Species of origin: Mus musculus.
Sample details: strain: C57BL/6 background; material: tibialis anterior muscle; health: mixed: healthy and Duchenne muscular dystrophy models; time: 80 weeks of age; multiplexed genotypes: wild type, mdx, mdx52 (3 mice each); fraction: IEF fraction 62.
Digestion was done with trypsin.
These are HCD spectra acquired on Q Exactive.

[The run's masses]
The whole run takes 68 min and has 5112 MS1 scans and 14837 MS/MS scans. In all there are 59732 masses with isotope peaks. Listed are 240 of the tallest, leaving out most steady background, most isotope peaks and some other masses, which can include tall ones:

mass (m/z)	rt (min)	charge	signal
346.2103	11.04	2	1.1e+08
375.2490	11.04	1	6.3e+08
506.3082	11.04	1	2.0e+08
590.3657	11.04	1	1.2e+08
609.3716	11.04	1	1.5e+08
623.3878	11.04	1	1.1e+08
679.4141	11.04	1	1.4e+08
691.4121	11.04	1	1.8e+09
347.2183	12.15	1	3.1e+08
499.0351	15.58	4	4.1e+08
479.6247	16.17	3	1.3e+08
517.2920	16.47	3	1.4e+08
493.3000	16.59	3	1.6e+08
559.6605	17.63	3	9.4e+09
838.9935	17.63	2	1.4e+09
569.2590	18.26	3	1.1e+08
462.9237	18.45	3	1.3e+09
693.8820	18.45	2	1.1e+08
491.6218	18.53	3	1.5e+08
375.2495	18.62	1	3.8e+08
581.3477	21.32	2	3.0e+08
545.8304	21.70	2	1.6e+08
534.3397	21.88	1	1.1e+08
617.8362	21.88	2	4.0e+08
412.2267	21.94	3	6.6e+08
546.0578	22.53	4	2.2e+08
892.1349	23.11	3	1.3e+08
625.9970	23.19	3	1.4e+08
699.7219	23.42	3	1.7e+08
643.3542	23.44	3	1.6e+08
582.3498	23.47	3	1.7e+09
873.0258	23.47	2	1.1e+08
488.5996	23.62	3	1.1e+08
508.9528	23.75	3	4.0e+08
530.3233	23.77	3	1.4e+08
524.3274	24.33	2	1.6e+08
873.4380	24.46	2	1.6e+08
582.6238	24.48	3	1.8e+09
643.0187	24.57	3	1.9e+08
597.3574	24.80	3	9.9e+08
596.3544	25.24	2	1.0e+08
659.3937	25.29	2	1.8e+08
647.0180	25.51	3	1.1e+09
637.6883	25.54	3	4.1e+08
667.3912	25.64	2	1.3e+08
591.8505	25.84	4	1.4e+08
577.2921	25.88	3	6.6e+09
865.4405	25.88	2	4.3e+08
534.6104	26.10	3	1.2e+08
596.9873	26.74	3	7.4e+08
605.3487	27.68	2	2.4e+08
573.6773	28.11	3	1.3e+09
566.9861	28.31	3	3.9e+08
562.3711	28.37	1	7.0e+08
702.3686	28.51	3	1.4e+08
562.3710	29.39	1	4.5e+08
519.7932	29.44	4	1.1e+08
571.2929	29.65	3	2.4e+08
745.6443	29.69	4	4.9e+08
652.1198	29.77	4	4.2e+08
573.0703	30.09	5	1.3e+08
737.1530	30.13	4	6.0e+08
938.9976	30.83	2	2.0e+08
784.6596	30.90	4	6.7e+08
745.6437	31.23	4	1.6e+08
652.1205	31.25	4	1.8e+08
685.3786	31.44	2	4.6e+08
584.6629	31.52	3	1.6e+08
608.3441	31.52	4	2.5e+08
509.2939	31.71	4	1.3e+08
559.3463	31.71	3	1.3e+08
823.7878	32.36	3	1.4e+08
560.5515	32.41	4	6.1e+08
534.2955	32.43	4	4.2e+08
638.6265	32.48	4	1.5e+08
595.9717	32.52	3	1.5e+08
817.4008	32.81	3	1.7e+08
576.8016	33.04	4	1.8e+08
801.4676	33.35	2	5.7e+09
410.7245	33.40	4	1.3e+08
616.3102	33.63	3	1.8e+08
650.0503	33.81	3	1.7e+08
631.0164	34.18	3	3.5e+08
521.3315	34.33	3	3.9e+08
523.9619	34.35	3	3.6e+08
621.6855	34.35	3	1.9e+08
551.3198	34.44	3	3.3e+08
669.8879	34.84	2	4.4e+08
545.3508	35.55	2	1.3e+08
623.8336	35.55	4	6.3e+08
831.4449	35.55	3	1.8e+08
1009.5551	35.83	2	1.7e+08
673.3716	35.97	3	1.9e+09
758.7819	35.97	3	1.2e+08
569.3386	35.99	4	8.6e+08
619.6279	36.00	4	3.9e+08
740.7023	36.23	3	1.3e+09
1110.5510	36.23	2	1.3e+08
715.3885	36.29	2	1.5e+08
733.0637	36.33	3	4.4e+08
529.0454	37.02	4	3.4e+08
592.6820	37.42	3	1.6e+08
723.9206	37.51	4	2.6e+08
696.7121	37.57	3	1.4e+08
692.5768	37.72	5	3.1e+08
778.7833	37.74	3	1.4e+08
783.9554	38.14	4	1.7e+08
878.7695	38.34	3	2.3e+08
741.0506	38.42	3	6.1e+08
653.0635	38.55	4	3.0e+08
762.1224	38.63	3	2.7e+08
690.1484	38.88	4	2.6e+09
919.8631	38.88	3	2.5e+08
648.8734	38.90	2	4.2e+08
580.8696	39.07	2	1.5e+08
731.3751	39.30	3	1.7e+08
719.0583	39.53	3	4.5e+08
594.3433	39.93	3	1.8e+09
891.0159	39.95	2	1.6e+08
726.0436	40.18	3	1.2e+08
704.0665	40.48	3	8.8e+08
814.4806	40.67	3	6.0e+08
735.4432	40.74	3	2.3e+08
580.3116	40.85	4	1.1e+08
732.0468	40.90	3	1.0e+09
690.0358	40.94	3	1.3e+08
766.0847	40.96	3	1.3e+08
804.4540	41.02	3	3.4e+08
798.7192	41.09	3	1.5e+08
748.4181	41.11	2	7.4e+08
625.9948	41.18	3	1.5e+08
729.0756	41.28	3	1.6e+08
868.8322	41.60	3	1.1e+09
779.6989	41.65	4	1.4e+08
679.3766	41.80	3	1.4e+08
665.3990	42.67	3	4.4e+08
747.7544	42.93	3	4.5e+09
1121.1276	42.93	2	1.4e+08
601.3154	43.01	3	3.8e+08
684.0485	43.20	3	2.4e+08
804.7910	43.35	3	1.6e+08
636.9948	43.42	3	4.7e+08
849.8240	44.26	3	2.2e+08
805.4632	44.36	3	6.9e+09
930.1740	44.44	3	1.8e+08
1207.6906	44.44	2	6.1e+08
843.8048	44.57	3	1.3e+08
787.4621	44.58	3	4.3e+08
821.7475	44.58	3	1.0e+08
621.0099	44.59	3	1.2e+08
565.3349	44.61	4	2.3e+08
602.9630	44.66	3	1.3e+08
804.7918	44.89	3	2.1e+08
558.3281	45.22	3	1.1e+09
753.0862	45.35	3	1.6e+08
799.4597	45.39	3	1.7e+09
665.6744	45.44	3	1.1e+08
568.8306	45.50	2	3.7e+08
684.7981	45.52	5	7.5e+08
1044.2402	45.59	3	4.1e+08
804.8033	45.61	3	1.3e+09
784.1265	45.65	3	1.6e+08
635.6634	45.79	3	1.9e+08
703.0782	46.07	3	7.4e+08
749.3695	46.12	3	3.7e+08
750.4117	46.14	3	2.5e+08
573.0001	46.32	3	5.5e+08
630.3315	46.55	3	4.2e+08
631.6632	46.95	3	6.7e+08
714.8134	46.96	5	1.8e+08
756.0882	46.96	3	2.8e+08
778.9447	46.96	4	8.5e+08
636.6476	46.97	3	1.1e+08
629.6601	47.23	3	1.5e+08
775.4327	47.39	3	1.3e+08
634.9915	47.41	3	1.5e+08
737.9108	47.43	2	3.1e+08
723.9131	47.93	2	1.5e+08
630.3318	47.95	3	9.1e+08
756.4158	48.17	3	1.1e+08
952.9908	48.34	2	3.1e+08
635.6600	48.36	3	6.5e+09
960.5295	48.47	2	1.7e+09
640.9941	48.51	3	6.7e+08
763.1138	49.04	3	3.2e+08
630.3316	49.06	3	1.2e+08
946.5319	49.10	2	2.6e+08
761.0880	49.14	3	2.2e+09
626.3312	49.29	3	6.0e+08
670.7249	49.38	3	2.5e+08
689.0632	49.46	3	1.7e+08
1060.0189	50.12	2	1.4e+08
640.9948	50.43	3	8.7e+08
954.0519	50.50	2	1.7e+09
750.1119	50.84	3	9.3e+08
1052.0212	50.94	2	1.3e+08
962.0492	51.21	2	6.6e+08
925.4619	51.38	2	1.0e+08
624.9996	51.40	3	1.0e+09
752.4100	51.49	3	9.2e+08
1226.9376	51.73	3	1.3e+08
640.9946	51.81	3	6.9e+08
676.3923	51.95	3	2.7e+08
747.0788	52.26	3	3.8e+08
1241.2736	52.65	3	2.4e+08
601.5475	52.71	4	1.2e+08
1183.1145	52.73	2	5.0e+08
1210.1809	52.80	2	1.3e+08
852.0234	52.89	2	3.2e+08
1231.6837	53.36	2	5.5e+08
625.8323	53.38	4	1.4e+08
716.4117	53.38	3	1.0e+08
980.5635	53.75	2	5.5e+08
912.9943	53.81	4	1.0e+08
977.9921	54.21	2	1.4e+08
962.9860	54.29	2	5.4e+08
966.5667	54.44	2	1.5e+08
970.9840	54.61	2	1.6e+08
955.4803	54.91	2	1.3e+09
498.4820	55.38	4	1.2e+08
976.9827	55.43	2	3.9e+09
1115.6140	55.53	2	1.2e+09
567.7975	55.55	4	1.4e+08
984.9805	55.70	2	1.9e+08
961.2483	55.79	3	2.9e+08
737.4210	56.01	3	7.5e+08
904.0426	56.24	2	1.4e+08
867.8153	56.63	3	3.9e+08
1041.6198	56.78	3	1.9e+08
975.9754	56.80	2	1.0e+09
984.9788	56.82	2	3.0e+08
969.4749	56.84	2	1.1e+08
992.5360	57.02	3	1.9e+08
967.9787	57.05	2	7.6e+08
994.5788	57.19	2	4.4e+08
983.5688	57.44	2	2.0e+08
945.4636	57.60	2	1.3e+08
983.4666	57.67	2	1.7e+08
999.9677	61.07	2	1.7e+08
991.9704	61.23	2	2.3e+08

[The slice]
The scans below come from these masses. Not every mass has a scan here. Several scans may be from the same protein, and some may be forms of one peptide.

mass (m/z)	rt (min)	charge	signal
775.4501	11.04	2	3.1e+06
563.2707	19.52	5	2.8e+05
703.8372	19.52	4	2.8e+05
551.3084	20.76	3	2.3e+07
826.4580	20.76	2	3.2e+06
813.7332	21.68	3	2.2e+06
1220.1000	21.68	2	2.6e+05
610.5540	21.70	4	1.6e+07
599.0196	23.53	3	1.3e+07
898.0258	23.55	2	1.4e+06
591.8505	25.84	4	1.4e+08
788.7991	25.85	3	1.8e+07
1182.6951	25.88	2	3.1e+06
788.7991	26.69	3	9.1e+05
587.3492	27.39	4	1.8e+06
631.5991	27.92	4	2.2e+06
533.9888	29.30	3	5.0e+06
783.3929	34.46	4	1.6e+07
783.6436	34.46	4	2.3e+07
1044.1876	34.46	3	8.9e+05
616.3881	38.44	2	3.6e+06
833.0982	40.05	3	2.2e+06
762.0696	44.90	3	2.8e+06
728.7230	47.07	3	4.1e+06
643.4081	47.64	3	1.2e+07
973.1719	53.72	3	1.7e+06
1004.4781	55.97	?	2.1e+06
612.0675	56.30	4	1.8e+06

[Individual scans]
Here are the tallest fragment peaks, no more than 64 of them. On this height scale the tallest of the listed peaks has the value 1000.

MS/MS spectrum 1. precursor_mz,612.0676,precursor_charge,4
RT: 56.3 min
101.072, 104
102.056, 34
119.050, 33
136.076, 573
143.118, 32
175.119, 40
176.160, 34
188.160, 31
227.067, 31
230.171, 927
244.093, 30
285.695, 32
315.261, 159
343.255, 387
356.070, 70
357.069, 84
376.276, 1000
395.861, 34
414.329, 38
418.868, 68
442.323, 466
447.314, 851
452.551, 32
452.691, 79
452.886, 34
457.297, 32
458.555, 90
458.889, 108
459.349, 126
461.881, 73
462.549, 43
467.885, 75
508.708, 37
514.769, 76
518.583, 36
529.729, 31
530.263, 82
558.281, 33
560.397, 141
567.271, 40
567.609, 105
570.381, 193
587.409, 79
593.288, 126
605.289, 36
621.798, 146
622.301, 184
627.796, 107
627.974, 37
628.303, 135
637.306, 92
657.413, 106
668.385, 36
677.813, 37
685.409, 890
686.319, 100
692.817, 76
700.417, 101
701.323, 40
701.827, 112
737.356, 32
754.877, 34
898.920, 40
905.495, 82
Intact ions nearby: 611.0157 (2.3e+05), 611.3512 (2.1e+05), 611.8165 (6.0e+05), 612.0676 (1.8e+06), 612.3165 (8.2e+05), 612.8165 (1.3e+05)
Match: (+229.16)-LGGLDYM(+15.99)YSAQGNGGGPPSK(+229.16) at M+2
ID confidence: 60%
Competing matches: other, probability 40%
Source protein: N-terminal kinase-like protein (Scyl1, Q9EQC5), if the peptide is right
Labelled peaks: {"376.276": "y1", "230.171": "whole tag", "685.409": "b5", "136.076": "imm. Y", "343.255": "b1", "570.381": "b4", "315.261": "a1", "657.413": "y4", "101.072": "imm. Q", "457.297": "b3"}

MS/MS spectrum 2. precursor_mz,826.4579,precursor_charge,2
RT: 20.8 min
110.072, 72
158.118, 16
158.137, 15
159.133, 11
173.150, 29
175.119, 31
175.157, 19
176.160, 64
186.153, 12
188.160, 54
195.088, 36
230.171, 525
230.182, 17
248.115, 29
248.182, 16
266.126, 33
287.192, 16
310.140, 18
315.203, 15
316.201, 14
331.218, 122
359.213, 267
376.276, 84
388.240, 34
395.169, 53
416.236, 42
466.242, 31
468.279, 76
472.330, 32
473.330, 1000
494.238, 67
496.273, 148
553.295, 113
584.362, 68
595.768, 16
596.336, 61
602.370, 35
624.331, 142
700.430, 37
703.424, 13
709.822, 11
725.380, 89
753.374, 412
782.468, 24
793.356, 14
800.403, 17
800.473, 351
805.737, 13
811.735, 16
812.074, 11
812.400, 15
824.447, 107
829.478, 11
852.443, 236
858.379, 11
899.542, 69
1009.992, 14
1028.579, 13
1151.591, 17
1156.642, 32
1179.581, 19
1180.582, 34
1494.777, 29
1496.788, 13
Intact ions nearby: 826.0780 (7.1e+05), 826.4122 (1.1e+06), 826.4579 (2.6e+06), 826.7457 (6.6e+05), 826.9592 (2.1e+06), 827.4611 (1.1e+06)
Match: (+229.16)-EHGAEVPTEPK(+229.16)
ID confidence: 99%
Source protein: EH domain binding protein 1-like 1 (Ehbp1l1, E9QP49)
Labelled peaks: {"473.330": "y2", "230.171": "whole tag", "753.374": "b5", "800.473": "y5", "359.213": "b1", "852.443": "b6", "496.273": "b2", "624.331": "b4", "331.218": "a1", "553.295": "b3", "824.447": "a6", "725.380": "a5", "376.276": "y1", "468.279": "a2", "110.072": "imm. H", "899.542": "y6", "584.362": "y3-H2O", "596.336": "a4", "395.169": "int(HGAE)", "195.088": "int(HG)", "602.370": "y3", "266.126": "int(HGA)", "1156.642": "y9", "466.242": "b7-H2O^2", "782.468": "y5-H2O", "1179.581": "b9", "1151.591": "a9", "1028.579": "y7", "703.424": "y4"}

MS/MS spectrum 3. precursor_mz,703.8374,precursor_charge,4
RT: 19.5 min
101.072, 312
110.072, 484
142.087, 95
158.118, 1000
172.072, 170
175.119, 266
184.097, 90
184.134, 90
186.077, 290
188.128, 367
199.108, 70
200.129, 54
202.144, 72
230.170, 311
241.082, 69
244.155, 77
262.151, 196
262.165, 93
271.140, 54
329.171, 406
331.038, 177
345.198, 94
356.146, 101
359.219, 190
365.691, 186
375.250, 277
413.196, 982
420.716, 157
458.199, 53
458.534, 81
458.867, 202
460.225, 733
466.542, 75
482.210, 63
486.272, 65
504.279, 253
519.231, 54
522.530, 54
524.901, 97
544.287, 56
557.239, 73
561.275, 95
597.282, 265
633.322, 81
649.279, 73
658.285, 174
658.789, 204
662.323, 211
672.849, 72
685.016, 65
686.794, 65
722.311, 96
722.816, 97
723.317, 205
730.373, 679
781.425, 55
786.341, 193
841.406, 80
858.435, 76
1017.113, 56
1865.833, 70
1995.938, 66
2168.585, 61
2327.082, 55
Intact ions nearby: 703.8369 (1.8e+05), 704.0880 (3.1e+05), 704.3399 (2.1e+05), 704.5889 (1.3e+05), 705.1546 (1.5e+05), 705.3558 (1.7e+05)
Match: (+229.16)-DN(+0.98)HHQGSHGDGAQVNGIQPEEISR
ID confidence: 99%
Source protein: General vesicular transport factor p115 (Uso1, Q9Z1Z0)
Labelled peaks: {"460.225": "b2", "730.373": "y6", "110.072": "imm. H", "101.072": "imm. Q", "230.170": "whole tag", "175.119": "y1", "597.282": "b3", "504.279": "y4", "658.789": "b10^2 isotope", "262.151": "y2", "786.341": "b13^2", "365.691": "y6^2", "658.285": "b10^2", "420.716": "y7-H2O^2", "356.146": "int(PEE)", "722.816": "b12^2 isotope", "722.311": "b12^2", "345.198": "b1", "633.322": "y5", "458.534": "b11^3 isotope", "841.406": "y7-NH3", "858.435": "y7", "649.279": "b10-H2O^2", "686.794": "b11^2", "486.272": "y4-H2O", "271.140": "int(VNG)", "458.199": "b11^3"}

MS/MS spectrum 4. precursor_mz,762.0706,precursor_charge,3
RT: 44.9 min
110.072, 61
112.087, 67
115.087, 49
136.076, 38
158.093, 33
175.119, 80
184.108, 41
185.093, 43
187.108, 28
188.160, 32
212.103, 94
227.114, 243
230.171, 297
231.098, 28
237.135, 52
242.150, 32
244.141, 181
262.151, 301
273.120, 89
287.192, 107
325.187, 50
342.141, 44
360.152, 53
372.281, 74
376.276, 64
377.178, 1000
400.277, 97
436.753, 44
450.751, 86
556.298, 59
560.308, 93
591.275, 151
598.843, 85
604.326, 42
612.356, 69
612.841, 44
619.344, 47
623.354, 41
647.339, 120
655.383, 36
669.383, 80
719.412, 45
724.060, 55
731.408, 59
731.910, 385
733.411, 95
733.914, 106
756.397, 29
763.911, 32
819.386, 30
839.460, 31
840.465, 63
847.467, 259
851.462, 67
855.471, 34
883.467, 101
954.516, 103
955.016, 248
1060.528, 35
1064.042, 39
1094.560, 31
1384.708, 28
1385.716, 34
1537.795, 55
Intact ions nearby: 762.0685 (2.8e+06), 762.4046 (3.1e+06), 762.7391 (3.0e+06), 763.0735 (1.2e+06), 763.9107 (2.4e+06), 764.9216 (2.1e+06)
Match: (+229.16)-GIC(+57.02)SPRPNILQLDVDSRD
ID confidence: 99%
Source protein: Integrin alpha-7 (Itga7, Q61738)
Labelled peaks: {"377.178": "y3", "230.171": "whole tag", "847.467": "b13^2", "244.141": "int(SR)", "591.275": "y5", "647.339": "b4", "287.192": "b1", "733.914": "b11^2 isotope", "954.516": "b15^2", "883.467": "b6-NH3", "400.277": "b2", "733.411": "b11^2", "212.103": "int(PN)", "560.308": "b3", "273.120": "y2-NH3", "450.751": "b6^2", "669.383": "b10^2", "372.281": "a2", "112.087": "imm. R-NH3", "556.298": "b8^2", "360.152": "y3-NH3", "325.187": "int(PNI)", "619.344": "a4", "612.841": "b9^2", "185.093": "int(SP)", "604.326": "b9-NH3^2", "184.108": "int(PN-CO)", "1060.528": "y9", "1385.716": "y12 isotope", "242.150": "int(LQ)", "1094.560": "b8-NH3", "819.386": "y7", "756.397": "parent-NH3^3", "1384.708": "y12"}

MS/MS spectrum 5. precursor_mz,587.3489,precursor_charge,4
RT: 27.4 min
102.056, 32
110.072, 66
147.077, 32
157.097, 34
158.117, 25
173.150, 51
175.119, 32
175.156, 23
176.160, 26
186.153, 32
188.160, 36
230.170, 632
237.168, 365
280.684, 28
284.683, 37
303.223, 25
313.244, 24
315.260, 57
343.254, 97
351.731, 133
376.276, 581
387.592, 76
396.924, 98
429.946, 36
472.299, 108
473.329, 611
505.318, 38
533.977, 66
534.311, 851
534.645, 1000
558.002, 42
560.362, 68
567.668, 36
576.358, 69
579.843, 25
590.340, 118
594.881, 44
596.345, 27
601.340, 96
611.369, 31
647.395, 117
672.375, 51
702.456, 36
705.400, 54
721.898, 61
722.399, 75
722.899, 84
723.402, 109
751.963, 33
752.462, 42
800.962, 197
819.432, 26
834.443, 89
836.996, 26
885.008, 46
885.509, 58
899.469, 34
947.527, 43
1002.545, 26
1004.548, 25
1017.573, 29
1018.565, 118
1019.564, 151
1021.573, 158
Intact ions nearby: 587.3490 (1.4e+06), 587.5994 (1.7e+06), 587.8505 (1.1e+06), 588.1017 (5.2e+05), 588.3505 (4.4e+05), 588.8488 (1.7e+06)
Match: (+229.16)-K(+229.16)DK(+229.16)EVTDD(-18.01)VSSPK(+229.16)
ID confidence: 70%
Competing matches: (+229.16)-K(+229.16)DK(+229.16)EVTD(-18.01)DVSSPK(+229.16), probability 20%; other, probability 10%
Source protein: Triadin (Trdn, E9Q9K5)
Labelled peaks, taking the likeliest candidate: {"534.645": "b8^3 isotope", "534.311": "b8^3", "230.170": "whole tag", "473.329": "y2", "376.276": "y1", "237.168": "y2^2", "800.962": "b8^2", "351.731": "b2^2", "647.395": "y4", "396.924": "b4^3", "560.362": "y3", "885.509": "b10-H2O^2 isotope", "885.008": "b10-H2O^2", "594.881": "b4^2", "429.946": "b5^3", "702.456": "b2", "102.056": "imm. E", "280.684": "y3^2", "596.345": "b10^3"}

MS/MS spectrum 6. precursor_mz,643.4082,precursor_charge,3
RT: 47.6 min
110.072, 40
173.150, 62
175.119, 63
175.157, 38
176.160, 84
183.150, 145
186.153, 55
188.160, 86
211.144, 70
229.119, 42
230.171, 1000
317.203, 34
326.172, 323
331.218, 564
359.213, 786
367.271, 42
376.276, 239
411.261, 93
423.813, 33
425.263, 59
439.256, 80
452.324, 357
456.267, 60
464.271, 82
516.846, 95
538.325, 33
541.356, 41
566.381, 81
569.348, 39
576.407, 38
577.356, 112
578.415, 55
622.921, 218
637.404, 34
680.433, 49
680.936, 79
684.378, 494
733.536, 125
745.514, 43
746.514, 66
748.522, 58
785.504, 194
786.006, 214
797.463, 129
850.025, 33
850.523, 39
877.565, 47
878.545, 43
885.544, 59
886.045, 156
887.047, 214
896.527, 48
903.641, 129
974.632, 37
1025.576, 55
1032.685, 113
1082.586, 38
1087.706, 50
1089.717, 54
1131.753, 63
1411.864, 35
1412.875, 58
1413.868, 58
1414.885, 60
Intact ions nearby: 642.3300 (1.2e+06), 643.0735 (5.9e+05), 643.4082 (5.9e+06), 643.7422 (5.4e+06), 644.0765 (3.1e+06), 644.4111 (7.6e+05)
Match: (+229.16)-EPIDIVEGIK(+229.16)K(+229.16)
ID confidence: 99%
Source protein: Succinate--CoA ligase [ADP-forming] subunit beta, mitochondrial (Sucla2, Q9Z2I9)
Labelled peaks: {"230.171": "whole tag", "359.213": "b1", "331.218": "a1", "684.378": "b4", "452.324": "y4^2", "326.172": "int(PID)", "376.276": "y1", "622.921": "y7^2", "786.006": "y10^2 isotope", "785.504": "y10^2", "183.150": "int(PI-CO)", "797.463": "b5", "903.641": "y4", "733.536": "y2", "1032.685": "y5", "516.846": "y5^2", "566.381": "y6^2", "439.256": "int(PIDI)", "680.936": "y8^2 isotope", "211.144": "int(PI)", "1131.753": "y6", "456.267": "b2", "1025.576": "b7", "680.433": "y8^2", "896.527": "b6", "367.271": "y2^2", "229.119": "int(ID)", "541.356": "a3", "569.348": "b3", "1082.586": "b8", "637.404": "parent-H2O^3", "423.813": "y3^2", "538.325": "int(PIDIV)"}

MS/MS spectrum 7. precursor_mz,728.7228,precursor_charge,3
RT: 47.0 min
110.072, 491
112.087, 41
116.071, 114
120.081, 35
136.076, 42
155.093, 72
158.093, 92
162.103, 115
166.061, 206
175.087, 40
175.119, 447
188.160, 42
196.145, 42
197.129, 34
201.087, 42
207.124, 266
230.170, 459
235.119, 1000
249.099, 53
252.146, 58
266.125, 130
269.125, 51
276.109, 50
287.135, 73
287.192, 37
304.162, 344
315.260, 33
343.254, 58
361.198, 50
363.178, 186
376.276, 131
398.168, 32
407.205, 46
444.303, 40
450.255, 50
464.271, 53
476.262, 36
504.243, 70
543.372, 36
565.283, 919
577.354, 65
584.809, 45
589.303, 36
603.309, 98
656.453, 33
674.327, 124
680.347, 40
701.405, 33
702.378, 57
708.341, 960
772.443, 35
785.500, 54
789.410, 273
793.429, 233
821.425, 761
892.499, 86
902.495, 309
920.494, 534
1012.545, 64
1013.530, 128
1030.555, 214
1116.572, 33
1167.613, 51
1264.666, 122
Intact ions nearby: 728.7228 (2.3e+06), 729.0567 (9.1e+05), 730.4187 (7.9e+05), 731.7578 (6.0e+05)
Match: (+229.16)-GYDE(+14.02)LVPHQISVVAEER
ID confidence: 90%
Source protein: Glycogen debranching enzyme (Agl, F8VPN4)
Labelled peaks: {"235.119": "int(PH)", "708.341": "b4", "565.283": "b3", "821.425": "b5", "920.494": "b6", "110.072": "imm. H", "230.170": "whole tag", "175.119": "y1", "304.162": "y2", "902.495": "y8", "789.410": "y7", "207.124": "int(PH-CO)", "793.429": "a5", "1030.555": "y9", "363.178": "int(PHQ)", "266.125": "int(HQ)", "1013.530": "y9-NH3", "1264.666": "y11", "603.309": "y5", "158.093": "y1-NH3", "892.499": "a6", "287.135": "y2-NH3", "504.243": "y4", "1012.545": "y9-H2O", "702.378": "y6", "1167.613": "y10", "450.255": "b2", "136.076": "imm. Y", "201.087": "int(AE)", "112.087": "imm. R-NH3", "680.347": "a4", "287.192": "b1", "476.262": "int(PHQI)", "197.129": "int(VP)"}

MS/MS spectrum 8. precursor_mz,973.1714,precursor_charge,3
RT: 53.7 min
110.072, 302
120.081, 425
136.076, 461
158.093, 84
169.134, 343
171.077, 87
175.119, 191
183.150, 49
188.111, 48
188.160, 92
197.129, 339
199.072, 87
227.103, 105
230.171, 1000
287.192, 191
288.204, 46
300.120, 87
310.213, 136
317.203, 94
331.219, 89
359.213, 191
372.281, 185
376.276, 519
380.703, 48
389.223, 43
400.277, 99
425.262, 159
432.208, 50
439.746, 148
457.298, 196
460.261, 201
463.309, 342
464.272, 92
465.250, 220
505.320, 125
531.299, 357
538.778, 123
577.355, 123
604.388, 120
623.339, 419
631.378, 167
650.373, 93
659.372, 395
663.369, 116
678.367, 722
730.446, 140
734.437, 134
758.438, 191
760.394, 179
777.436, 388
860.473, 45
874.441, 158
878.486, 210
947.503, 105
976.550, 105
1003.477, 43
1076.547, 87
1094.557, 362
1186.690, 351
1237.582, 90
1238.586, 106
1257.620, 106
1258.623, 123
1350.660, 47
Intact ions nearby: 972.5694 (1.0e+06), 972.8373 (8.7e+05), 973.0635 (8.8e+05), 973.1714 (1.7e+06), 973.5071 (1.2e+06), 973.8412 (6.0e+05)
Match: (+229.16)-ETAFVTSEYPVILSFENHC(+57.02)SK(+229.16) at M+1
ID confidence: 99%
Source protein: 1-phosphatidylinositol 4,5-bisphosphate phosphodiesterase (Plcb4, Q91UZ1)
Labelled peaks: {"230.171": "whole tag", "678.367": "b4", "376.276": "y1", "136.076": "imm. Y", "120.081": "imm. F", "623.339": "y3", "777.436": "b5", "1094.557": "b8", "531.299": "b3", "169.134": "int(PV-CO)", "463.309": "y2", "197.129": "int(PV)", "110.072": "imm. H", "878.486": "b6", "460.261": "b2", "359.213": "b1", "760.394": "y4", "874.441": "y5", "310.213": "int(PVI)", "1258.623": "b9 isotope", "1257.620": "b9", "1238.586": "y8 isotope", "947.503": "b7-H2O", "650.373": "a4", "1237.582": "y8", "331.219": "a1", "1076.547": "b8-H2O", "380.703": "y4^2", "1350.660": "y9", "860.473": "b6-H2O", "1003.477": "y6"}

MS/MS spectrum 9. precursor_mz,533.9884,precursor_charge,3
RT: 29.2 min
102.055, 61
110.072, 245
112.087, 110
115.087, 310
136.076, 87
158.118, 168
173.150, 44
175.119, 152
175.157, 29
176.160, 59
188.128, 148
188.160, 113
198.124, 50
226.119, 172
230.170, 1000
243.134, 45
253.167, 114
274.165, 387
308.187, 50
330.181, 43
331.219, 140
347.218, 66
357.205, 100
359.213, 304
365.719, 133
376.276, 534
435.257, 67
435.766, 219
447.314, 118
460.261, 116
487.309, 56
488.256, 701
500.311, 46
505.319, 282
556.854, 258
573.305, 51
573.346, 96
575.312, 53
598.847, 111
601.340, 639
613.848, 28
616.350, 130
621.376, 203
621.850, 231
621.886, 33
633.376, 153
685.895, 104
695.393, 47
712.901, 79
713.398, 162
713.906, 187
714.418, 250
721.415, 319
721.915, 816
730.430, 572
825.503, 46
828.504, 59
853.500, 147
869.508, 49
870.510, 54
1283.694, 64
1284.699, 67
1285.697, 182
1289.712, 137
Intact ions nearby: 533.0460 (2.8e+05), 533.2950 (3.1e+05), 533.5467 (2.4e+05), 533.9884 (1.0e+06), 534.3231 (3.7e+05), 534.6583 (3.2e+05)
Match: (+229.16)-EELLRPQEK(+229.16)
ID confidence: 99%
Source protein: Na(+)/H(+) exchange regulatory cofactor NHE-RF1 (Nherf1, P70441)
Labelled peaks: {"230.170": "whole tag", "488.256": "b2", "601.340": "b3", "730.430": "y4", "376.276": "y1", "359.213": "b1", "505.319": "y2", "556.854": "y7^2", "714.418": "b4", "435.766": "b5^2", "621.376": "y8^2", "226.119": "int(PQ)", "713.398": "y4-NH3", "633.376": "y3", "853.500": "b5-NH3", "331.219": "a1", "365.719": "y4^2", "616.350": "y3-NH3", "460.261": "a2", "253.167": "y2^2", "112.087": "imm. R-NH3", "357.205": "y4-NH3^2", "573.346": "a3", "435.257": "y5-NH3^2", "102.055": "imm. E", "487.309": "y2-H2O", "870.510": "y5-NH3 isotope", "308.187": "y3-H2O^2", "198.124": "int(PQ-CO)", "869.508": "y5-NH3", "500.311": "y6^2", "243.134": "int(EL)"}

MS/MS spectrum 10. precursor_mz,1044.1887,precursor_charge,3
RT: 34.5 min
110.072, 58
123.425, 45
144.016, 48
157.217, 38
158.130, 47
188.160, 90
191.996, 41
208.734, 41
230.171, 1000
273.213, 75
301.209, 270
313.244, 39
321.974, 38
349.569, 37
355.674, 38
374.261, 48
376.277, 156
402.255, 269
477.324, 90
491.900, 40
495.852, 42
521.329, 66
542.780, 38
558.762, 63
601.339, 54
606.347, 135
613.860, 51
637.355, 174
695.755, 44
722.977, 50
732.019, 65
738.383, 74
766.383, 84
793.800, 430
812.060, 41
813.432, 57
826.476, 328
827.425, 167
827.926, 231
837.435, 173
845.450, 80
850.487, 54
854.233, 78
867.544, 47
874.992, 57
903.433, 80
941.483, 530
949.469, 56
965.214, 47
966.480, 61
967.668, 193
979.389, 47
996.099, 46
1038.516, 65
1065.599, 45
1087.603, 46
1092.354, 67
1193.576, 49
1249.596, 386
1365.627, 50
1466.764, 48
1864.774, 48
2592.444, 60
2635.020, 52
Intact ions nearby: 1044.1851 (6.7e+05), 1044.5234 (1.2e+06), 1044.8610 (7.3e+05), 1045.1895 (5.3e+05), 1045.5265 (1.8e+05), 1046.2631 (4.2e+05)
Match: (+229.16)-ATFGC(+57.02)HETYK(+229.16)LDGPEEAEC(+57.02)TK(+229.16)
ID confidence: 98%
Source protein: Beta-2-glycoprotein 1 (Apoh, Q01339)
Labelled peaks: {"230.171": "whole tag", "941.483": "b12^2", "1249.596": "y9", "301.209": "b1", "402.255": "b2", "827.926": "b10^2 isotope", "637.355": "y3", "837.435": "y5", "827.425": "b10^2", "376.277": "y1", "606.347": "b4", "477.324": "y2", "766.383": "b5", "903.433": "b6", "273.213": "a1", "738.383": "a5", "521.329": "a3", "1038.516": "parent-NH3^3", "966.480": "y6", "110.072": "imm. H", "374.261": "a2"}

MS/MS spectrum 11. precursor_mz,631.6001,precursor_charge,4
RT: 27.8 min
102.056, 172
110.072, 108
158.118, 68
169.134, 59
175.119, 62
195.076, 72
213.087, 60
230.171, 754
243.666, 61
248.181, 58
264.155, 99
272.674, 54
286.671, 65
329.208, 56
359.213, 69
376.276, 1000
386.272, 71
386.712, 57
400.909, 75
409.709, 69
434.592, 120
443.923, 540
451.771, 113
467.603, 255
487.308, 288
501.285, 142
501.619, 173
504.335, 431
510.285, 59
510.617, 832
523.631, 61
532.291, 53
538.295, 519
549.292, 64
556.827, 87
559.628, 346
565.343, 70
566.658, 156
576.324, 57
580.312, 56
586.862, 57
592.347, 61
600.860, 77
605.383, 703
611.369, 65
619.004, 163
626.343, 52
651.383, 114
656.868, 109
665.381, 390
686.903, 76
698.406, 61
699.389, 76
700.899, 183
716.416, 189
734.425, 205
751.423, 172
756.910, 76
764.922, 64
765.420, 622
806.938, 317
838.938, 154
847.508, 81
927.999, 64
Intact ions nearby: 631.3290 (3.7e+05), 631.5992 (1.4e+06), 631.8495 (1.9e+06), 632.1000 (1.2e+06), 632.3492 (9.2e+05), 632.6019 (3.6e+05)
Match: (+229.16)-RGEAEK(+229.16)AEAEM(+15.99)LETQK(+229.16)
ID confidence: 99%
Source protein: EH domain binding protein 1-like 1 (Ehbp1l1, E9QP49)
Labelled peaks: {"376.276": "y1", "510.617": "b10^3", "230.171": "whole tag", "605.383": "y3", "765.420": "b10^2", "443.923": "b8^3", "504.335": "y2", "665.381": "b8^2", "559.628": "b11^3", "487.308": "y2-NH3", "467.603": "b9^3", "734.425": "y4", "716.416": "y4-H2O", "700.899": "b9^2", "102.056": "imm. E", "838.938": "b11^2", "656.868": "b8-NH3^2", "556.827": "b6-NH3^2", "847.508": "y5", "600.860": "b7^2", "756.910": "b10-NH3^2", "400.909": "b7^3", "386.272": "b1", "565.343": "b6^2", "286.671": "b3^2", "592.347": "b7-NH3^2", "386.712": "b5^2", "626.343": "b4-NH3"}

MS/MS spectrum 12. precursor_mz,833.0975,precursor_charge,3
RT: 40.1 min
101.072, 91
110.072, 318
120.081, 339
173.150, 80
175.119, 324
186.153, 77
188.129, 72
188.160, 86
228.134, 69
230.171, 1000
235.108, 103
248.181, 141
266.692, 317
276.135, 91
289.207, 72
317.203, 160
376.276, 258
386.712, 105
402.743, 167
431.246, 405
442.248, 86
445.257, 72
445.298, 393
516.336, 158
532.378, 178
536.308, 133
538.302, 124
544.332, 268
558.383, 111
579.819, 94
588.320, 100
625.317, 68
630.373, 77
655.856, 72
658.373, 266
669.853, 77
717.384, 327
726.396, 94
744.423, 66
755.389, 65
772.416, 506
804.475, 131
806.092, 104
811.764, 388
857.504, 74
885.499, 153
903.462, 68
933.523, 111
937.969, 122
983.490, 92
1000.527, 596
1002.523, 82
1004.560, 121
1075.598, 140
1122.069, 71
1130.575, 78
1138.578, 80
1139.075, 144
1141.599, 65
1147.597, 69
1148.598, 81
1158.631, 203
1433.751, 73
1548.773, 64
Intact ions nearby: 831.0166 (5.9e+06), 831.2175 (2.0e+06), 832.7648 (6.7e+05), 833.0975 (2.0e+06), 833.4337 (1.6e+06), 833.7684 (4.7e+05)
Match: (+229.16)-SNLNNIDFQM(+15.99)AAEE(+14.02)EK(+229.16)R
ID confidence: 45%
Competing matches: (+229.16)-SNLNNIDFQM(+15.99)AAEEE(+14.02)K(+229.16)R, probability 45%
Source protein: Adenylosuccinate lyase (Adsl, P54822)
Labelled peaks, taking the likeliest candidate: {"230.171": "whole tag", "1000.527": "b7", "772.416": "b5", "431.246": "b2", "811.764": "parent-CH4SO^3", "120.081": "imm. F", "175.119": "y1", "266.692": "y2^2", "544.332": "b3", "658.373": "b4", "1158.631": "y8-CH4SO", "532.378": "y2", "402.743": "y4^2", "317.203": "b1", "516.336": "a3", "885.499": "b6", "1075.598": "y7", "804.475": "y4", "538.302": "y7^2", "1004.560": "y6", "933.523": "y5", "276.135": "int(FQ)", "101.072": "imm. Q", "1148.598": "b8 isotope", "1130.575": "b8-NH3", "857.504": "a6", "289.207": "a1", "228.134": "int(NL)", "1147.597": "b8", "744.423": "a5", "755.389": "b5-NH3"}

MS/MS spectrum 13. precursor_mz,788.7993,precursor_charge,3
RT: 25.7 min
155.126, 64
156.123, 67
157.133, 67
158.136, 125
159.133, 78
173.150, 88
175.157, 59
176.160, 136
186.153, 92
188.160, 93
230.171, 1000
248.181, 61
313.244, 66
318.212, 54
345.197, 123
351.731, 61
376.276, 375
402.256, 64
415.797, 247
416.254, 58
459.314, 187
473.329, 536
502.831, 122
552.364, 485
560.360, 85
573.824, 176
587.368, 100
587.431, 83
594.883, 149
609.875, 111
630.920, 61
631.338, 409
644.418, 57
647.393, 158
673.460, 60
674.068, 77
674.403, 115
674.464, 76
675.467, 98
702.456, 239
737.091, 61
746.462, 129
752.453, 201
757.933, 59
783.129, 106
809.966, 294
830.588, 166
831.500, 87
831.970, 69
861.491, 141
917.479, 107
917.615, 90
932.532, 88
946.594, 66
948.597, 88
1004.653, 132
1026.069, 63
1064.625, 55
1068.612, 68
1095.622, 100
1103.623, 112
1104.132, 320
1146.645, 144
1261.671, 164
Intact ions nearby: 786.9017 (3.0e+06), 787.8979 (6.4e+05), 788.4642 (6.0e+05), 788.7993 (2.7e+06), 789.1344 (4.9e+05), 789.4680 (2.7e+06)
Match: (+229.16)-DK(+229.16)EVTDDVSSPK(+229.16)K(+229.16)
ID confidence: 99%
Source protein: Triadin (Trdn, E9Q9K5)
Labelled peaks: {"230.171": "whole tag", "552.364": "y6^2", "631.338": "b7^2", "376.276": "y1", "415.797": "y3^2", "702.456": "b2", "459.314": "y4^2", "573.824": "b6^2", "830.588": "y3", "1261.671": "b7", "1146.645": "b6", "1004.653": "y5", "345.197": "b1", "502.831": "y5^2", "674.403": "y12^3 isotope", "609.875": "y7^2", "783.129": "parent-NH3^3", "917.615": "y4", "831.500": "b3", "674.068": "y12^3", "674.464": "a2", "831.970": "y11^2", "351.731": "b2^2", "416.254": "b3^2"}

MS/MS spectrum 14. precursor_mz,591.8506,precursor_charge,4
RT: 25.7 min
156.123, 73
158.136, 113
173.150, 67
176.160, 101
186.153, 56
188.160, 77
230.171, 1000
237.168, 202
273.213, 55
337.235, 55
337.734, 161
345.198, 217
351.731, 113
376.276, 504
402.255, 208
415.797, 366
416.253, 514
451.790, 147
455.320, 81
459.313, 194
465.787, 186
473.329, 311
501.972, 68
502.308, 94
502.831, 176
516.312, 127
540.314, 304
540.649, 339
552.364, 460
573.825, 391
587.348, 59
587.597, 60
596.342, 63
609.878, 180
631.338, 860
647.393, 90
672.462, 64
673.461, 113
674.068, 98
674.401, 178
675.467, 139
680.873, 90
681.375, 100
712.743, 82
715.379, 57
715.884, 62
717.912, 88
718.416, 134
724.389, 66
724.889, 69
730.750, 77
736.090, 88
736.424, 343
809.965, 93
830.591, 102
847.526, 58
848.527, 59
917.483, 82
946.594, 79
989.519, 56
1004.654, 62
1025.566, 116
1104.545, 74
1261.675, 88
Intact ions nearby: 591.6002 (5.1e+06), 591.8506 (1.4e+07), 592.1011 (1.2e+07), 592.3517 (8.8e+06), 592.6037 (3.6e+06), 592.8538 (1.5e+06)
Same neutral mass as scan 13, in a different charge state and at about the same time. Recurring here: that scan's y3, y3^2, y4^2, y5, y5^2, y6^2, y7^2 and y12^3.
Match: (+229.16)-DK(+229.16)EVTDDVSSPK(+229.16)K(+229.16)
ID confidence: 98%
Source protein: Triadin (Trdn, E9Q9K5)
Labelled peaks: {"230.171": "whole tag", "631.338": "b7^2", "416.253": "b3^2", "376.276": "y1", "552.364": "y6^2", "573.825": "b6^2", "415.797": "y3^2", "345.198": "b1", "459.313": "y4^2", "465.787": "b4^2", "609.878": "y7^2", "674.401": "y12^3 isotope", "502.831": "y5^2", "718.416": "y9^2 isotope", "516.312": "b5^2", "351.731": "b2^2", "830.591": "y3", "681.375": "b8^2 isotope", "674.068": "y12^3", "680.873": "b8^2", "717.912": "y9^2", "1261.675": "b7", "455.320": "int(PK(+229.16))", "724.889": "b9^2 isotope", "724.389": "b9^2", "1004.654": "y5", "715.884": "b9-H2O^2 isotope", "587.597": "parent-NH3^4", "587.348": "parent-H2O^4", "715.379": "b9-H2O^2"}

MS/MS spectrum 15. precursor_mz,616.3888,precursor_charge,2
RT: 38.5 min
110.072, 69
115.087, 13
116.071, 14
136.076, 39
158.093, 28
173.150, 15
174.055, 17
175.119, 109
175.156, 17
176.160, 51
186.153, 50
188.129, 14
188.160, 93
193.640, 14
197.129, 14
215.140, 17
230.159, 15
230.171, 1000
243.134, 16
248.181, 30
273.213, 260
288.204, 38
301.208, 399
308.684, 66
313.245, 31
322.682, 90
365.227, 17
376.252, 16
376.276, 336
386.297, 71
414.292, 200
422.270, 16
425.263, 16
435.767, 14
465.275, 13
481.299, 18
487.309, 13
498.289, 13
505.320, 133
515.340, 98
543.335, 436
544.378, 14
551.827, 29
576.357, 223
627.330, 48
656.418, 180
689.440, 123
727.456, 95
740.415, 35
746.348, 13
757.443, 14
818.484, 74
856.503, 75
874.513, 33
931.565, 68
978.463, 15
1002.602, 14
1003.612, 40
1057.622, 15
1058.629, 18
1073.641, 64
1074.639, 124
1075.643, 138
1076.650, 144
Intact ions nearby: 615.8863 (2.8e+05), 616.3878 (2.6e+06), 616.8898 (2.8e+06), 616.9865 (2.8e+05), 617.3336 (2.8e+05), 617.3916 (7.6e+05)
Match: (+229.16)-ALEIAEK(+229.16)
ID confidence: 99%
Source protein: Glycogen debranching enzyme (Agl, F8VPN4)
Labelled peaks: {"230.171": "whole tag", "543.335": "b3", "301.208": "b1", "376.276": "y1", "273.213": "a1", "576.357": "y3", "414.292": "b2", "656.418": "b4", "505.320": "y2", "689.440": "y4", "515.340": "a3", "727.456": "b5", "856.503": "b6", "818.484": "y5", "386.297": "a2", "931.565": "y6", "215.140": "int(LE-CO)", "243.134": "int(LE)", "487.309": "y2-H2O"}

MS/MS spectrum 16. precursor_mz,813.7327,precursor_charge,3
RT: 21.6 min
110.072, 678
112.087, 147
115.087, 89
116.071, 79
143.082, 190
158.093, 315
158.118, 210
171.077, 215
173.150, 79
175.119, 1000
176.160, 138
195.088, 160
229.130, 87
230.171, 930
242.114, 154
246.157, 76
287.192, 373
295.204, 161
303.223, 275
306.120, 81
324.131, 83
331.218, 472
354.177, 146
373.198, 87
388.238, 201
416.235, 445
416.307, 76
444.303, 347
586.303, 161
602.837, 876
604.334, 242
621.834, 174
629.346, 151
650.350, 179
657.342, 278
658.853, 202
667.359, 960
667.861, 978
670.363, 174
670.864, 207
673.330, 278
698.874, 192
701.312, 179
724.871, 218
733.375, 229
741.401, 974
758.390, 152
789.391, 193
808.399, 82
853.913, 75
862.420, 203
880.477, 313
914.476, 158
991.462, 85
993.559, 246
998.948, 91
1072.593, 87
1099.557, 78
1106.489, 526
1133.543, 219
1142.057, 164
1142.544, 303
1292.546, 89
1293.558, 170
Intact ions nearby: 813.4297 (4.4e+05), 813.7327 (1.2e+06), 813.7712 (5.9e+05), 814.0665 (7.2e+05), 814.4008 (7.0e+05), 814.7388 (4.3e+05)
Match: (+229.16)-TLC(+57.02)EEEDEGHIRPQQAAAR
ID confidence: 99%
Source protein: EH domain binding protein 1-like 1 (Ehbp1l1, E9QP49)
Labelled peaks: {"175.119": "y1", "667.861": "y12^2 isotope", "741.401": "y7", "667.359": "y12^2", "230.171": "whole tag", "602.837": "y11^2", "110.072": "imm. H", "1106.489": "b7", "331.218": "b1", "444.303": "b2", "158.093": "y1-NH3", "880.477": "y8-NH3", "303.223": "a1", "993.559": "y9-NH3", "604.334": "b3", "733.375": "b4", "724.871": "y13^2", "862.420": "b5", "789.391": "y14^2", "143.082": "int(AA)", "195.088": "int(GH)", "112.087": "imm. R-NH3", "354.177": "int(PQQ)", "115.087": "int(AA-CO)", "1292.546": "b9", "229.130": "y2-NH3", "991.462": "b6", "324.131": "int(EGH)", "306.120": "int(EGH-H2O)", "246.157": "y2", "416.307": "a2", "853.913": "y15^2"}

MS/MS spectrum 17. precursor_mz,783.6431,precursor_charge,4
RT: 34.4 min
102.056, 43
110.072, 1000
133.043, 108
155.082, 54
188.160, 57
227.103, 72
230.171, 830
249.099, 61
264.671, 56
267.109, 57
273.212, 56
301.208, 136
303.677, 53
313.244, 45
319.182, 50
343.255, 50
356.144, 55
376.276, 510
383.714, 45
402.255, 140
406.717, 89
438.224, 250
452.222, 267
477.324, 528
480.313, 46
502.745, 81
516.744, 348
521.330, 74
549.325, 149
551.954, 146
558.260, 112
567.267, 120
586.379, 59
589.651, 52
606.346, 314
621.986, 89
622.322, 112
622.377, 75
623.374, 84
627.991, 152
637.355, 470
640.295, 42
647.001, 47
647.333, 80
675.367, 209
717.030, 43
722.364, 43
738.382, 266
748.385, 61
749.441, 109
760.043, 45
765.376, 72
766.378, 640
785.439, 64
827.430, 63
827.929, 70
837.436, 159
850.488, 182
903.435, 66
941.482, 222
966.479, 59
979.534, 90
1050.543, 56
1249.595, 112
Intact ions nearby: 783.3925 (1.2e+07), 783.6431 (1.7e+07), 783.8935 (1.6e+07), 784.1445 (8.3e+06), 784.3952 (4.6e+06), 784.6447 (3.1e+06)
Match: (+229.16)-ATFGC(+57.02)HETYK(+229.16)LDGPEEAEC(+57.02)TK(+229.16) at M+1
ID confidence: 99%
Source protein: Beta-2-glycoprotein 1 (Apoh, Q01339)
Labelled peaks: {"110.072": "imm. H", "230.171": "whole tag", "766.378": "b5", "477.324": "y2", "376.276": "y1", "637.355": "y3", "516.744": "b7^2", "606.346": "b4", "452.222": "b6^2", "738.382": "a5", "941.482": "b12^2", "837.436": "y5", "627.991": "b12^3", "549.325": "b3", "551.954": "b10^3", "402.255": "b2", "301.208": "b1", "567.267": "b8^2", "1249.595": "y9", "558.260": "b8-H2O^2", "749.441": "int(YK(+229.16)LD)", "133.043": "imm. C(cam)", "647.333": "b13^3 isotope", "622.377": "int(TYK(+229.16))", "521.330": "a3", "765.376": "b16^3", "227.103": "int(PE)", "827.929": "b10^2 isotope", "903.435": "b6", "827.430": "b10^2", "249.099": "int(HE-H2O)", "748.385": "y4-H2O", "586.379": "int(K(+229.16)LD)", "966.479": "y6", "267.109": "int(HE)", "273.212": "a1", "356.144": "int(PEE)", "155.082": "int(GP)", "589.651": "b11^3", "319.182": "y3^2", "647.001": "b13^3", "722.364": "b15^3", "102.056": "imm. E"}

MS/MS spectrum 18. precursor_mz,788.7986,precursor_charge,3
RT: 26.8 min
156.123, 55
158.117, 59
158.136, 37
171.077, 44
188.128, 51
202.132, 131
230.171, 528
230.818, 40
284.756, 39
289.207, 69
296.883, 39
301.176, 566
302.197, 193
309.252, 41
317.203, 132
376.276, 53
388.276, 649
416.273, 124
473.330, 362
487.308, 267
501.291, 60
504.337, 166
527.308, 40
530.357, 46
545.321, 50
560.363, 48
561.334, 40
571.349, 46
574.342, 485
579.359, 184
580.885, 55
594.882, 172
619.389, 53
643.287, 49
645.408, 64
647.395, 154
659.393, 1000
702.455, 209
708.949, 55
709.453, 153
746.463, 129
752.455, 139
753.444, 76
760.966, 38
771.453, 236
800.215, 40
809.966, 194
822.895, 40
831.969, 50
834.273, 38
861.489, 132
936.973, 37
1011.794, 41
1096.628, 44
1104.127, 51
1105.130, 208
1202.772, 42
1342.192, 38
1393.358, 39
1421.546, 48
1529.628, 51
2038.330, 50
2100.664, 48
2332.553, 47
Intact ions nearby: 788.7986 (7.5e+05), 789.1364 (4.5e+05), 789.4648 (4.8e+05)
Match: (+229.16)-K(+229.16)DK(+229.16)EVTDDVSSPK(+229.16)
ID confidence: 99%
Source protein: Triadin (Trdn, E9Q9K5)
Labelled peaks: {"230.171": "whole tag", "473.330": "y2", "702.455": "b2", "809.966": "b8^2", "594.882": "b4^2", "647.395": "y4", "752.455": "b7^2", "861.489": "y6", "746.463": "y5", "376.276": "y1", "831.969": "y11^2", "560.363": "y3", "530.357": "b3^2"}

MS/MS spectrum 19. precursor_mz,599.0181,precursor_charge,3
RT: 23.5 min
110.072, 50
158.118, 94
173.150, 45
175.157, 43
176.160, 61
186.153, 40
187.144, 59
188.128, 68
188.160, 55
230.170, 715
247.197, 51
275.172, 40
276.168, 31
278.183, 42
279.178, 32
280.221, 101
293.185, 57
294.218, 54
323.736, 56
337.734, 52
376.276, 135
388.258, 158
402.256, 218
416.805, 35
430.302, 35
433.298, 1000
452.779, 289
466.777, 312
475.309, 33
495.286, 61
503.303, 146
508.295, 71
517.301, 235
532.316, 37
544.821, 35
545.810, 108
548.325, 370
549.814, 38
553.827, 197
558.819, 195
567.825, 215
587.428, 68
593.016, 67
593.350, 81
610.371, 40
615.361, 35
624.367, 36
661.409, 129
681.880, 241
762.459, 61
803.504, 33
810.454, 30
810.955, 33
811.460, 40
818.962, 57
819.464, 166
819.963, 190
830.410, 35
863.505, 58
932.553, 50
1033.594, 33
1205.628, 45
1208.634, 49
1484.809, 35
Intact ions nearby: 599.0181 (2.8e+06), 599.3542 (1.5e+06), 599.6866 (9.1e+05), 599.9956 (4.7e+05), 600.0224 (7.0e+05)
Match: (+229.16)-K(+229.16)SEETTIDGK(+229.16)
ID confidence: 99%
Source protein: Triadin (Trdn, E9Q9K5)
Labelled peaks: {"433.298": "y2", "230.170": "whole tag", "548.325": "y3", "466.777": "b4^2", "681.880": "b8^2", "517.301": "b5^2", "402.256": "b3^2", "567.825": "b6^2", "558.819": "b6-H2O^2", "376.276": "y1", "661.409": "y4", "593.350": "parent-H2O^3 isotope", "508.295": "b5-H2O^2", "587.428": "b1", "593.016": "parent-H2O^3", "762.459": "y5", "863.505": "y6", "294.218": "b1^2", "337.734": "b2^2", "932.553": "b4", "624.367": "b7^2", "615.361": "b7-H2O^2", "803.504": "b3", "1033.594": "b5"}

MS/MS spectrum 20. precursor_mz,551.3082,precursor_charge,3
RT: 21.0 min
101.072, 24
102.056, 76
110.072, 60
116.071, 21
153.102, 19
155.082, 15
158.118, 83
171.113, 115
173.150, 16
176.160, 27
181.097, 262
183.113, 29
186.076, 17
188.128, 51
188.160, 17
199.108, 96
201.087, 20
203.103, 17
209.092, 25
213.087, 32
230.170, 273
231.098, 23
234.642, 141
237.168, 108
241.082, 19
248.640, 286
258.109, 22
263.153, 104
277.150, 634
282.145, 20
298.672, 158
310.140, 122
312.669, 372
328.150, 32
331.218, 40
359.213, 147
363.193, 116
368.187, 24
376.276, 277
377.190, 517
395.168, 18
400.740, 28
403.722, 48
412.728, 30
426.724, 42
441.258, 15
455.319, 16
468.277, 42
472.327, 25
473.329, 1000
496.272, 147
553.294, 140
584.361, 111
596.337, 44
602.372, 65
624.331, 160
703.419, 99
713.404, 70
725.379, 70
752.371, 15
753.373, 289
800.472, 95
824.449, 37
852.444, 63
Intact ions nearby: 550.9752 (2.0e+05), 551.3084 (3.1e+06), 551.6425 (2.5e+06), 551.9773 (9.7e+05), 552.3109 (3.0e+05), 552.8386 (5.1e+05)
The same neutral mass as scan 2, in a different charge state and at about the same time. The peaks in common include that scan's b4, b5, b6, y1, y2, y3, y4 and y5.
Match: (+229.16)-EHGAEVPTEPK(+229.16)
ID confidence: 99%
Source protein: EH domain binding protein 1-like 1 (Ehbp1l1, E9QP49)
Labelled peaks: {"473.329": "y2", "277.150": "b3^2", "377.190": "b5^2", "312.669": "b4^2", "753.373": "b5", "248.640": "b2^2", "376.276": "y1", "230.170": "whole tag", "181.097": "int(PT-H2O)", "624.331": "b4", "359.213": "b1", "496.272": "b2", "553.294": "b3", "310.140": "int(PTE-H2O)", "171.113": "int(PT-CO)", "584.361": "y3-H2O", "237.168": "y2^2", "703.419": "y4", "199.108": "int(PT)", "800.472": "y5", "102.056": "imm. E", "725.379": "a5", "602.372": "y3", "852.444": "b6", "110.072": "imm. H", "596.337": "a4", "426.724": "b6^2", "468.277": "a2", "331.218": "a1", "824.449": "a6", "328.150": "int(PTE)", "213.087": "int(TE-H2O)", "400.740": "y5^2", "368.187": "b5-H2O^2", "231.098": "int(TE)", "258.109": "int(GAE)", "201.087": "int(AE)", "395.168": "int(HGAE)", "203.103": "int(TE-CO)", "455.319": "y2-H2O"}

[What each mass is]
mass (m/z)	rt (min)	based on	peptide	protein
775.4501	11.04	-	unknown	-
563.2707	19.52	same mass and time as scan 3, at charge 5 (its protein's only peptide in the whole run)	(+229.16)-DN(+0.98)HHQGSHGDGAQVNGIQPEEISR	Uso1 (rests on one peptide)
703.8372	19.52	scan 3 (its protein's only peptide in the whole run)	(+229.16)-DN(+0.98)HHQGSHGDGAQVNGIQPEEISR	Uso1 (rests on one peptide)
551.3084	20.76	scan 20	(+229.16)-EHGAEVPTEPK(+229.16)	Ehbp1l1
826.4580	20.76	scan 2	(+229.16)-EHGAEVPTEPK(+229.16)	Ehbp1l1
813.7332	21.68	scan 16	(+229.16)-TLC(+57.02)EEEDEGHIRPQQAAAR	Ehbp1l1
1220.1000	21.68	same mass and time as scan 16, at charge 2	(+229.16)-TLC(+57.02)EEEDEGHIRPQQAAAR	Ehbp1l1
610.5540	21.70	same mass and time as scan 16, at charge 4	(+229.16)-TLC(+57.02)EEEDEGHIRPQQAAAR	Ehbp1l1
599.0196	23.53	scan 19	(+229.16)-K(+229.16)SEETTIDGK(+229.16)	Trdn
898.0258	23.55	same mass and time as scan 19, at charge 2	(+229.16)-K(+229.16)SEETTIDGK(+229.16)	Trdn
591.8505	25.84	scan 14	(+229.16)-DK(+229.16)EVTDDVSSPK(+229.16)K(+229.16)	Trdn
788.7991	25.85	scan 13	(+229.16)-DK(+229.16)EVTDDVSSPK(+229.16)K(+229.16)	Trdn
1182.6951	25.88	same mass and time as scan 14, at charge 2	(+229.16)-DK(+229.16)EVTDDVSSPK(+229.16)K(+229.16)	Trdn
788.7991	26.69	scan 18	(+229.16)-K(+229.16)DK(+229.16)EVTDDVSSPK(+229.16)	Trdn
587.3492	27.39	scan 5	(+229.16)-K(+229.16)DK(+229.16)EVTDD(-18.01)VSSPK(+229.16) (site uncertain)	Trdn
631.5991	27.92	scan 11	(+229.16)-RGEAEK(+229.16)AEAEM(+15.99)LETQK(+229.16)	Ehbp1l1
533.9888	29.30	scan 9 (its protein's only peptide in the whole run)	(+229.16)-EELLRPQEK(+229.16)	Nherf1 (rests on one peptide)
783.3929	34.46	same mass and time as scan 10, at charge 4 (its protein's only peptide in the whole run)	(+229.16)-ATFGC(+57.02)HETYK(+229.16)LDGPEEAEC(+57.02)TK(+229.16)	Apoh (rests on one peptide)
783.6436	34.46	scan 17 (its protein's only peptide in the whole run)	(+229.16)-ATFGC(+57.02)HETYK(+229.16)LDGPEEAEC(+57.02)TK(+229.16) at M+1	Apoh (rests on one peptide)
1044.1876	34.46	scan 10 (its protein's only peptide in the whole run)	(+229.16)-ATFGC(+57.02)HETYK(+229.16)LDGPEEAEC(+57.02)TK(+229.16)	Apoh (rests on one peptide)
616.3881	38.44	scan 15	(+229.16)-ALEIAEK(+229.16)	Agl
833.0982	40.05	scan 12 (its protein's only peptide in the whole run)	(+229.16)-SNLNNIDFQM(+15.99)AAEE(+14.02)EK(+229.16)R (site uncertain)	Adsl (rests on one peptide)
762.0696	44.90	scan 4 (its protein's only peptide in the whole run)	(+229.16)-GIC(+57.02)SPRPNILQLDVDSRD	Itga7 (rests on one peptide)
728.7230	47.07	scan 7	(+229.16)-GYDE(+14.02)LVPHQISVVAEER	Agl
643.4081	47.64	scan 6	(+229.16)-EPIDIVEGIK(+229.16)K(+229.16)	Sucla2
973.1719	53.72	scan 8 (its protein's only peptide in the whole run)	(+229.16)-ETAFVTSEYPVILSFENHC(+57.02)SK(+229.16) at M+1	Plcb4 (rests on one peptide)
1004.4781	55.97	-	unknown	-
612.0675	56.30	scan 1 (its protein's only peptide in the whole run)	(+229.16)-LGGLDYM(+15.99)YSAQGNGGGPPSK(+229.16) at M+2 (uncertain)	Scyl1, if the peptide is right (rests on one peptide)

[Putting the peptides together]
- Scans 2, 11, 16 and 20: 3 peptides of EH domain binding protein 1-like 1 (Ehbp1l1, E9QP49). These scans cover residues 219-237, 1005-1020 and 1357-1367 of its 1718 residues.
- Scans 5, 13, 14, 18 and 19: 3 peptides of Triadin (Trdn, E9Q9K5). These scans cover residues 334-343 and 632-645 of its 693 residues.
- Scans 7 and 15: 2 peptides of Glycogen debranching enzyme (Agl, F8VPN4). These scans cover residues 659-675 and 1400-1406 of its 1532 residues.